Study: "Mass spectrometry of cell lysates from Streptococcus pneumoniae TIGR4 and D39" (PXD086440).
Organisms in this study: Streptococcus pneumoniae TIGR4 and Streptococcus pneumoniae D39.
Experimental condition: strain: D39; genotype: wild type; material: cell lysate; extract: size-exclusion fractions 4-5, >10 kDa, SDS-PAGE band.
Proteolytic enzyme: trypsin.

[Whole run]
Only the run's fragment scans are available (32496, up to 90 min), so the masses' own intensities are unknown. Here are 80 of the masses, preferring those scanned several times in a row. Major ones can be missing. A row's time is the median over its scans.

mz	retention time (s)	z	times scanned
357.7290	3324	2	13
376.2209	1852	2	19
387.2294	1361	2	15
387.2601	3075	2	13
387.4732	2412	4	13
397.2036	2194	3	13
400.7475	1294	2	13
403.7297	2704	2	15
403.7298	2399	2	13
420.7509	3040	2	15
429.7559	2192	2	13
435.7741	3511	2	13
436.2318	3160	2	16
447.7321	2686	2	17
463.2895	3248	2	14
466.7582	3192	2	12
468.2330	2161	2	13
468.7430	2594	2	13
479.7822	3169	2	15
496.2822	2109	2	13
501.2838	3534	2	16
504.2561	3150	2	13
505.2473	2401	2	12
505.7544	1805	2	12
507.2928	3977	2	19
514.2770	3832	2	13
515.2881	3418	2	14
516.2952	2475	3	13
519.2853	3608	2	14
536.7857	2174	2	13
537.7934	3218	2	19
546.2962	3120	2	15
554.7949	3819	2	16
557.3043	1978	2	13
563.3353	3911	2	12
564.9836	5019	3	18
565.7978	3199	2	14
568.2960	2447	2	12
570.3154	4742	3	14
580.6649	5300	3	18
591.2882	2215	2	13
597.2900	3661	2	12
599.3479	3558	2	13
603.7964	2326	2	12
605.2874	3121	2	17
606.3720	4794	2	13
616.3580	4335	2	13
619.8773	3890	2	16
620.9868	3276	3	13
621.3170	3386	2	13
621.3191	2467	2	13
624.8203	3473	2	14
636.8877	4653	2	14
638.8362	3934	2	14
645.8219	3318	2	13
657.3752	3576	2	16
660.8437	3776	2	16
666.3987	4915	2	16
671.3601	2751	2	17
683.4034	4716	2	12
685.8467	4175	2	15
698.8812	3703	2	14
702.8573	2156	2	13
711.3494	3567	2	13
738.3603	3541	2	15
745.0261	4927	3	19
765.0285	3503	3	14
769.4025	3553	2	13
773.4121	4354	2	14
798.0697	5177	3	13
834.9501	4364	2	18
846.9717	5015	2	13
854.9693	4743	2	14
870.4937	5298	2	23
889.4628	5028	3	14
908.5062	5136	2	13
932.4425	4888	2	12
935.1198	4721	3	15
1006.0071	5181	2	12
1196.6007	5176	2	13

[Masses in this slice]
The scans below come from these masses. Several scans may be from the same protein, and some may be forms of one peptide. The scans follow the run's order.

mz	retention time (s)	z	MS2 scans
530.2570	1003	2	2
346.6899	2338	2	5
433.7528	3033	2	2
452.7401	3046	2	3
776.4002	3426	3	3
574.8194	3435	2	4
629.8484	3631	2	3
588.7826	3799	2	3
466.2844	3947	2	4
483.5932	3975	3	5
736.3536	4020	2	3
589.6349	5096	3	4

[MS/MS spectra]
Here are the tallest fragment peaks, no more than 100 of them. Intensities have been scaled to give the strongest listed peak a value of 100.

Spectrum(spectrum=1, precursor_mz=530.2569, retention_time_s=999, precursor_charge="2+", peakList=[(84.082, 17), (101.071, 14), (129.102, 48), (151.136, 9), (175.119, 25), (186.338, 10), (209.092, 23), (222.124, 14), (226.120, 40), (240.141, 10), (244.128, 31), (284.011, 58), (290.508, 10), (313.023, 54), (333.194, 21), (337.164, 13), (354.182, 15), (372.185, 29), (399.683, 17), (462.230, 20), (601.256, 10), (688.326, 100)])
Fragment assignments: 84.082 = immonium K-NH3; 101.071 = immonium Q; 175.119 = y(1); 226.120 = b(2)-H2O; 244.128 = b(2); 354.182 = b(3)-H2O; 372.185 = b(3); 399.683 = b(7)^2+; 462.230 = y(4); 688.326 = y(6)
Best hit: DKQPEEASR
Reliability: 0.99
From: Capsular polysaccharide biosynthesis protein CpsC (cps2C, Q9ZII7)

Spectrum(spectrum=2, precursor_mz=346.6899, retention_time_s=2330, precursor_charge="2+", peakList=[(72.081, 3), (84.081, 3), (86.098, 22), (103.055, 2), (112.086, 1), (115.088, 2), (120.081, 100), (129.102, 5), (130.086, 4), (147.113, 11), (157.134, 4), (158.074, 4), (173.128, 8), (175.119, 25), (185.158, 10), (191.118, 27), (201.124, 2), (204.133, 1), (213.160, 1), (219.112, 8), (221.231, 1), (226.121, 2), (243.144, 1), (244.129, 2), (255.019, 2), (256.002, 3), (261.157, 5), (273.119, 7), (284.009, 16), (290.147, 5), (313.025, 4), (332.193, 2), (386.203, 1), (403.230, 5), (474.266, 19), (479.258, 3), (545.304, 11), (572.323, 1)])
Fragment assignments: no assignments
Best hit: unidentified

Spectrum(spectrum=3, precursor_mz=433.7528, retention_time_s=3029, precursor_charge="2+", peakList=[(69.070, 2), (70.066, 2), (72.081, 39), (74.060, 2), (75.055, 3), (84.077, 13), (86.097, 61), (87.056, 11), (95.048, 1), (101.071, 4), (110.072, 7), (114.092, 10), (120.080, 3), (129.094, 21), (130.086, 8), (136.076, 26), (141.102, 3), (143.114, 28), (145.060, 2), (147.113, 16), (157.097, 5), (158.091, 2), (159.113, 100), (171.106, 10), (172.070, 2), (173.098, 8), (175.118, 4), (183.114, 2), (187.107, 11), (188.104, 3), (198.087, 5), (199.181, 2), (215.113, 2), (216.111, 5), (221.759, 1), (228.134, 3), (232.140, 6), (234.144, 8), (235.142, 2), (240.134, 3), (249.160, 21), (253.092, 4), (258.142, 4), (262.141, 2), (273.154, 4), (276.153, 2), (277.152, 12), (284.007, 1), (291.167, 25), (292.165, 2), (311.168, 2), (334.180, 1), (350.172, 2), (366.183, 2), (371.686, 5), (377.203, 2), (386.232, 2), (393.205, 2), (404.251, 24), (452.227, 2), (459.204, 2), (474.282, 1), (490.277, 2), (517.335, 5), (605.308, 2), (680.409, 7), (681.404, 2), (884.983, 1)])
Fragment assignments: 72.081 = immonium V; 86.097 = immonium L/I; 130.086 = y(1)-NH3; 136.076 = immonium Y; 145.060 = int. GS; 147.113 = y(1); 159.113 = a(2); 187.107 = b(2); 234.144 = y(2); 249.160 = int. YI-CO; 273.154 = y(3)-H2O; 277.152 = int. YI; 291.167 = y(3); 350.172 = b(3); 404.251 = y(4); 517.335 = y(5)
Best hit: SVYIIGSK
Reliability: 0.99
From: Cps2T (cps2T, Q9ZII4)

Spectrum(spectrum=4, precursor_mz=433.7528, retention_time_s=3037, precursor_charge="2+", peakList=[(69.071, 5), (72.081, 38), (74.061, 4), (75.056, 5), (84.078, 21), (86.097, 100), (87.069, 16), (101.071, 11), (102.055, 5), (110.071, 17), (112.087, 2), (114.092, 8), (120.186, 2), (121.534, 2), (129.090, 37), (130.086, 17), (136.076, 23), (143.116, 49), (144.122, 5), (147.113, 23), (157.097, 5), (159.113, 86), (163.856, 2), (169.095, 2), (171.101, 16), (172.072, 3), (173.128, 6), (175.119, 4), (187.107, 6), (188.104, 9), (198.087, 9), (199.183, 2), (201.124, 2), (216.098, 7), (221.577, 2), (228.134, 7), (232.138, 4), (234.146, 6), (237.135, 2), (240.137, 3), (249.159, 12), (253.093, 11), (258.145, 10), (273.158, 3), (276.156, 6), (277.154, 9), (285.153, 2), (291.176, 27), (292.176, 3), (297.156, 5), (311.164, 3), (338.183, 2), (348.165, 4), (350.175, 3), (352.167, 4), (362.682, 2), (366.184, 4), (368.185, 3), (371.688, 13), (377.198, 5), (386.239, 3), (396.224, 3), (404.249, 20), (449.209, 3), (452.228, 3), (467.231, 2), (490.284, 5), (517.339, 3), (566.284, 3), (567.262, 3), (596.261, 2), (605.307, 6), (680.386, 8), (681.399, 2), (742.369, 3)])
Same precursor as scan 3 and at about the same time. The peaks in common include that scan's b(2), b(3), y(1), y(2), y(4) and y(5).
Fragment assignments: 72.081 = immonium V; 86.097 = immonium L/I; 130.086 = y(1)-NH3; 136.076 = immonium Y; 147.113 = y(1); 159.113 = a(2); 169.095 = b(2)-H2O; 187.107 = b(2); 234.146 = y(2); 249.159 = int. YI-CO; 258.145 = int. IGS; 273.158 = y(3)-H2O; 277.154 = int. YI; 350.175 = b(3); 386.239 = y(4)-H2O; 404.249 = y(4); 517.339 = y(5); 680.386 = y(6)
Best hit: SVYIIGSK
Reliability: 0.95
From: Cps2T (cps2T, Q9ZII4)

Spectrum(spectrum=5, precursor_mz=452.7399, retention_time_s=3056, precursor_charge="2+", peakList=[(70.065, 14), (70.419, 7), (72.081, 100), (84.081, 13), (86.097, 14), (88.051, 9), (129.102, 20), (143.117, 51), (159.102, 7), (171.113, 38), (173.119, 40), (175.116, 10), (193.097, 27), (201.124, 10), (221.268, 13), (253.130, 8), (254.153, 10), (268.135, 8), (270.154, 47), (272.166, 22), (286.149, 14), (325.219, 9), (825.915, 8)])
Fragment assignments: no assignments
Best hit: no confident match

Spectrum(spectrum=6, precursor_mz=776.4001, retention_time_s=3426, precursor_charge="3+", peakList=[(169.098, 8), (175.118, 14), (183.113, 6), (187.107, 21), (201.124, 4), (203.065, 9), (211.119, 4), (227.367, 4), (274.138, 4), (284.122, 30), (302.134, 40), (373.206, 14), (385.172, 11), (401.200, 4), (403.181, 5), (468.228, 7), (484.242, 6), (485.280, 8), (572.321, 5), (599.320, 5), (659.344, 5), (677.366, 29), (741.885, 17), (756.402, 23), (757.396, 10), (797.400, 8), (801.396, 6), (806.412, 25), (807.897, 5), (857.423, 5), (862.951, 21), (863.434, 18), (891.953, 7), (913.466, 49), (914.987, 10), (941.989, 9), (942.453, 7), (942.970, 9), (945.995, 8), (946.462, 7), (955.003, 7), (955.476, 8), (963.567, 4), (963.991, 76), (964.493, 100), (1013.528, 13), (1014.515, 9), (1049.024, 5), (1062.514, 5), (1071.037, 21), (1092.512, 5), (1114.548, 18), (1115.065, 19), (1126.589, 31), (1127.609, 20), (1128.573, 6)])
Fragment assignments: 169.098 = b(2)-H2O; 175.118 = y(1); 183.113 = int. VT-H2O; 187.107 = b(2); 201.124 = int. VT; 203.065 = int. SD; 274.138 = a(3); 284.122 = b(3)-H2O; 302.134 = b(3); 373.206 = a(4); 401.200 = b(4); 403.181 = int. SDVT; 484.242 = b(5)-H2O; 485.280 = y(4); 572.321 = y(5); 659.344 = y(6); 677.366 = y(13)^2+; 741.885 = y(14)^2+; 756.402 = y(7); 797.400 = y(15)-H2O^2+; 806.412 = y(15)^2+; 862.951 = y(16)^2+; 913.466 = y(17)^2+; 955.003 = y(18)-H2O^2+; 955.476 = y(18)-NH3^2+; 963.991 = y(18)^2+; 964.493 = y(18)^2+ 13C; 1013.528 = y(19)^2+; 1062.514 = y(20)-NH3^2+; 1071.037 = y(20)^2+; 1114.548 = y(21)^2+; 1126.589 = y(11)
Best hit: VSDVTTLEEARPATTPSSPNVR
Reliability: 0.99
From: Capsular polysaccharide biosynthesis protein CpsC (cps2C, Q9ZII7)

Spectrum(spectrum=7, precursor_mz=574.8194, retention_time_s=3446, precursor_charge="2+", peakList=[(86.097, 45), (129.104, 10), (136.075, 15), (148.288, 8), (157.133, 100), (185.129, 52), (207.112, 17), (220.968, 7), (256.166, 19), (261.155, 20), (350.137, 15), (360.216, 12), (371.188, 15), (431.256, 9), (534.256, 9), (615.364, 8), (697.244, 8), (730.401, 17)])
Fragment assignments: 86.097 = immonium L/I; 129.104 = y(1)-H2O; 136.075 = immonium Y; 157.133 = a(2); 185.129 = b(2); 256.166 = b(3); 261.155 = y(2); 350.137 = int. AYD; 431.256 = y(4); 534.256 = b(5); 730.401 = y(7)
Best hit: AIAYDIAAVNK
Reliability: 0.99
From: Cps2T (cps2T, Q9ZII4)

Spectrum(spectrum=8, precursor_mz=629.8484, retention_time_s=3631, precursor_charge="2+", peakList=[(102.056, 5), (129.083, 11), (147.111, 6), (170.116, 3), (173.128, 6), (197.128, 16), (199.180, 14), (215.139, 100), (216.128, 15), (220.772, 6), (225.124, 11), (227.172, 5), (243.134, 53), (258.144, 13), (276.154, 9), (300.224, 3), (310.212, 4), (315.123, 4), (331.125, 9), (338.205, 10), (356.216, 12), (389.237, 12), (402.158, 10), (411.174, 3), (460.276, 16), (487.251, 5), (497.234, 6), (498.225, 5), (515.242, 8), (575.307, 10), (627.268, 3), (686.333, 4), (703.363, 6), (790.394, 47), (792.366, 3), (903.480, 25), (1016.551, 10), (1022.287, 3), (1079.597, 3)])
Fragment assignments: 102.056 = a(1); 147.111 = y(1); 215.139 = a(2); 225.124 = b(2)-H2O; 243.134 = b(2); 258.144 = y(2)-H2O; 276.154 = y(2); 331.125 = int. SQD; 338.205 = b(3)-H2O; 356.216 = b(3); 389.237 = y(3); 402.158 = int. SQDA; 460.276 = y(4); 575.307 = y(5); 686.333 = y(6)-NH3; 703.363 = y(6); 790.394 = y(7); 903.480 = y(8); 1016.551 = y(9)
Best hit: EIILSQDALEK
Reliability: 0.99
From: Capsular polysaccharide biosynthesis protein CpsC (cps2C, Q9ZII7)

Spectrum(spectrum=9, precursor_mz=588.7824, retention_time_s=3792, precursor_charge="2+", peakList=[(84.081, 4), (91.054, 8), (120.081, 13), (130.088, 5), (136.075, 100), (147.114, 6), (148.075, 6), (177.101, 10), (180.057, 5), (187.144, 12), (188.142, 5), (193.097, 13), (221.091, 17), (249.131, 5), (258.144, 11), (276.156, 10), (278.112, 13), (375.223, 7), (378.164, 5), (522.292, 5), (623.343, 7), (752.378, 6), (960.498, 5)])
Fragment assignments: 84.081 = immonium K-NH3; 120.081 = immonium F; 130.088 = y(1)-NH3; 136.075 = immonium Y; 147.114 = y(1); 193.097 = a(2); 221.091 = b(2); 258.144 = y(2)-H2O; 276.156 = y(2); 278.112 = b(3); 375.223 = y(3); 378.164 = int. FET; 522.292 = y(4); 623.343 = y(5); 752.378 = y(6)
Best hit: YGGFETFVEK
Reliability: 0.99
From: Cps2T (cps2T, Q9ZII4)

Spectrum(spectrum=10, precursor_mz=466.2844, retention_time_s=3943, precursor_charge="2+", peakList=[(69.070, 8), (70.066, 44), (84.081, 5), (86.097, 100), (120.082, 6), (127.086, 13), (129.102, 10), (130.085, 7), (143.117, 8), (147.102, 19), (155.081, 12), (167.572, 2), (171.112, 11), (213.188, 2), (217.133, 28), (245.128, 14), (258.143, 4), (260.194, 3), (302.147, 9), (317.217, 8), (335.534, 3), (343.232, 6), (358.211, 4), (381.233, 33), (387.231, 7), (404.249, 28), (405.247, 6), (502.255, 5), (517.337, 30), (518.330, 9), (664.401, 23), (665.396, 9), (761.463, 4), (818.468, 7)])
Fragment assignments: 70.066 = immonium P; 84.081 = immonium K-NH3; 86.097 = immonium L/I; 120.082 = immonium F; 127.086 = int. GP-CO; 129.102 = y(1)-H2O; 130.085 = y(1)-NH3; 143.117 = a(2); 155.081 = int. GP; 171.112 = b(2); 217.133 = int. PF-CO; 245.128 = int. PF; 258.143 = int. ISG; 260.194 = y(2); 302.147 = int. GPF; 317.217 = y(3); 358.211 = int. PFI; 381.233 = y(7)^2+; 387.231 = y(4)-NH3; 404.249 = y(4); 517.337 = y(5); 664.401 = y(6); 761.463 = y(7); 818.468 = y(8)
Best hit: IGPFISGLK
Reliability: 0.99
From: Cps2T (cps2T, Q9ZII4)

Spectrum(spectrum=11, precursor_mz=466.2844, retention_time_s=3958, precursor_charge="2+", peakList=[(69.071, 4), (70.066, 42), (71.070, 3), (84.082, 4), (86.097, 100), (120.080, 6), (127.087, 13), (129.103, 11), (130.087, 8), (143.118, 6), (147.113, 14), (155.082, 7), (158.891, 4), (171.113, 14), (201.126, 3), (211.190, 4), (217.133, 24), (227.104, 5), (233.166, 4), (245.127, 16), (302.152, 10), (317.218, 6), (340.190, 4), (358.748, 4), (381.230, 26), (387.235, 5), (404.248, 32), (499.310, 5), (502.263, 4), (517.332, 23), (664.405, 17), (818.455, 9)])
Same precursor as scan 10 and at about the same time. Recurring here: that scan's b(2), y(3), y(4), y(5), y(6) and y(7)^2+.
Fragment assignments: 70.066 = immonium P; 71.070 = immonium P 13C; 84.082 = immonium K-NH3; 86.097 = immonium L/I; 120.080 = immonium F; 127.087 = int. GP-CO; 129.103 = y(1)-H2O; 130.087 = y(1)-NH3; 143.118 = a(2); 147.113 = y(1); 155.082 = int. GP; 171.113 = b(2); 217.133 = int. PF-CO; 245.127 = int. PF; 302.152 = int. GPF; 317.218 = y(3); 381.230 = y(7)^2+; 404.248 = y(4); 502.263 = int. PFISG; 517.332 = y(5); 664.405 = y(6)
Best hit: IGPFISGLK
Reliability: 0.99
From: Cps2T (cps2T, Q9ZII4)

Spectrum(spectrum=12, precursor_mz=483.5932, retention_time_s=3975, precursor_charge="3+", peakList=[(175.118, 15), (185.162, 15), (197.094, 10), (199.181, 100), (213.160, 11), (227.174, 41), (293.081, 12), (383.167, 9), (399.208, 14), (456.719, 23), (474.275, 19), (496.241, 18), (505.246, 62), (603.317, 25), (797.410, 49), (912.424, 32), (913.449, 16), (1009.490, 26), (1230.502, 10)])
Fragment assignments: 175.118 = y(1); 199.181 = a(2); 213.160 = int. LV; 227.174 = b(2); 399.208 = y(6)^2+; 456.719 = y(7)^2+; 474.275 = y(3); 496.241 = y(8)-H2O^2+; 505.246 = y(8)^2+; 603.317 = y(4); 797.410 = y(6); 912.424 = y(7); 1009.490 = y(8)
Best hit: LLVNPDGHEWLR
Reliability: 0.99
From: Cps2T (cps2T, Q9ZII4)

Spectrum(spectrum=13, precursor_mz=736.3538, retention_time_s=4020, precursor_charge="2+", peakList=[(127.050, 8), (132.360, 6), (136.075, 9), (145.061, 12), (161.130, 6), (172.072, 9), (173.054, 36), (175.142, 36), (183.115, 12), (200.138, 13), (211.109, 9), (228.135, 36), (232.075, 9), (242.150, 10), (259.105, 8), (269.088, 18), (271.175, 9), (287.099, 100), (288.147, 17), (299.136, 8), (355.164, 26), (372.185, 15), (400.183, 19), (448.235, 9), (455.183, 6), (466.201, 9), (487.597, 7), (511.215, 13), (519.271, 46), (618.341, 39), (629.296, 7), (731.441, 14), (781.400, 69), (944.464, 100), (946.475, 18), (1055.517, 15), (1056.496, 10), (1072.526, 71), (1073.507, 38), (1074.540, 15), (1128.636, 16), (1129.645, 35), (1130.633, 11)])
Fragment assignments: 136.075 = immonium Y; 145.061 = a(2); 172.072 = int. GN; 173.054 = b(2); 200.138 = int. NI-CO; 228.135 = int. NI; 232.075 = int. AC(+57.02); 242.150 = int. IQ; 259.105 = a(3); 269.088 = b(3)-H2O; 271.175 = y(2)-NH3; 287.099 = b(3); 372.185 = a(4); 400.183 = b(4); 448.235 = y(3); 511.215 = b(5)-NH3; 519.271 = y(4); 618.341 = y(5); 781.400 = y(6); 944.464 = y(7); 1072.526 = y(8)
Best hit: DGNIQYYVAC(+57.02)IR
Reliability: 0.99
From: Cps2T (cps2T, Q9ZII4)

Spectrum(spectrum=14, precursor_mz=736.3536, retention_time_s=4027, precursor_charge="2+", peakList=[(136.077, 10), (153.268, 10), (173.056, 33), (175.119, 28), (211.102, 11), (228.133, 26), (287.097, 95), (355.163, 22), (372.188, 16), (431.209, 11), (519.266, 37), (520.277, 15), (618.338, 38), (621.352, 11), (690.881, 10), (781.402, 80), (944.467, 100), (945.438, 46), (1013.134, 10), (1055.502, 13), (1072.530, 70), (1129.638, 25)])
Same precursor as scan 13 and at about the same time. Shared peaks include scan 13's b(2), b(3), y(4), y(5), y(6), y(7) and y(8).
Fragment assignments: 136.077 = immonium Y; 173.056 = b(2); 175.119 = y(1); 228.133 = int. NI; 287.097 = b(3); 431.209 = y(3)-NH3; 519.266 = y(4); 618.338 = y(5); 781.402 = y(6); 944.467 = y(7); 1055.502 = y(8)-NH3; 1072.530 = y(8)
Best hit: DGNIQYYVAC(+57.02)IR
Reliability: 0.99
From: Cps2T (cps2T, Q9ZII4)

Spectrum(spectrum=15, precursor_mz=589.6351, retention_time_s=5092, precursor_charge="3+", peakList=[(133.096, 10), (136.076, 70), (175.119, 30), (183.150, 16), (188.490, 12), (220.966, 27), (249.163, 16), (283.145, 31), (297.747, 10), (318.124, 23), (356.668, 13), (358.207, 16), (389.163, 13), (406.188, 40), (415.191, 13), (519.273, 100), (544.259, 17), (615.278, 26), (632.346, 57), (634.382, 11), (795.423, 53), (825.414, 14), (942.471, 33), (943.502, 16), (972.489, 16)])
Fragment assignments: 136.076 = immonium Y; 175.119 = y(1); 283.145 = b(3)-NH3; 318.124 = y(2)-NH3; 356.668 = b(7)^2+; 389.163 = y(3)-NH3; 406.188 = y(3); 415.191 = b(4); 519.273 = y(4); 615.278 = b(6); 632.346 = y(5); 795.423 = y(6); 825.414 = b(8); 942.471 = y(7); 972.489 = b(9)
Best hit: GNKDEAPIFYILAC(+57.02)R
Reliability: 0.99
From: Cps2T (cps2T, Q9ZII4)

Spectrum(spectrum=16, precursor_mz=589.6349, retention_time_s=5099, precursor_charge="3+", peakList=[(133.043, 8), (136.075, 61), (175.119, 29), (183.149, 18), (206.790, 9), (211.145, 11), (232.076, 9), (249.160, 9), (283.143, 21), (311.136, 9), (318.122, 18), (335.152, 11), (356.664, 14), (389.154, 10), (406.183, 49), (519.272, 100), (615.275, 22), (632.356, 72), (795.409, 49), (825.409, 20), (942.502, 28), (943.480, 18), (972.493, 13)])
Same precursor as scan 15 and at about the same time. Shared peaks include scan 15's b(7)^2+, b(8), b(9), y(1), y(3), y(4), y(5) and y(6).
Fragment assignments: 133.043 = immonium C(cam); 136.075 = immonium Y; 175.119 = y(1); 183.149 = int. PI-CO; 211.145 = int. PI; 232.076 = int. AC(+57.02); 283.143 = b(3)-NH3; 318.122 = y(2)-NH3; 335.152 = y(2); 356.664 = b(7)^2+; 389.154 = y(3)-NH3; 406.183 = y(3); 519.272 = y(4); 615.275 = b(6); 632.356 = y(5); 795.409 = y(6); 825.409 = b(8); 942.502 = y(7); 972.493 = b(9)
Best hit: GNKDEAPIFYILAC(+57.02)R
Reliability: 0.99
From: Cps2T (cps2T, Q9ZII4)

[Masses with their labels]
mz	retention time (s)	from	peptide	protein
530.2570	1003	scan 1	DKQPEEASR	cps2C
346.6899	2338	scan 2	unknown	-
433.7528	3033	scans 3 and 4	SVYIIGSK	cps2T
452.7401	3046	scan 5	unknown	-
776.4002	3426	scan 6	VSDVTTLEEARPATTPSSPNVR	cps2C
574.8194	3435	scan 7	AIAYDIAAVNK	cps2T
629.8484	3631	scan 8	EIILSQDALEK	cps2C
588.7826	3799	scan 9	YGGFETFVEK	cps2T
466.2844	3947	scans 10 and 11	IGPFISGLK	cps2T
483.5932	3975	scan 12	LLVNPDGHEWLR	cps2T
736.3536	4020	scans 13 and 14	DGNIQYYVAC(+57.02)IR	cps2T
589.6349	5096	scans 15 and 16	GNKDEAPIFYILAC(+57.02)R	cps2T

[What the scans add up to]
- Scans 1, 6 and 8: 3 peptides of Capsular polysaccharide biosynthesis protein CpsC (cps2C, Q9ZII7). These scans cover residues 84-94, 129-137 and 156-177 of its 230 residues.
- Scans 3, 4, 7, 9, 10, 11, 12, 13, 14, 15 and 16: 7 peptides of Cps2T (cps2T, Q9ZII4). These scans cover residues 4-11, 17-26, 33-44, 77-87, 94-117 and 127-138 of its 394 residues.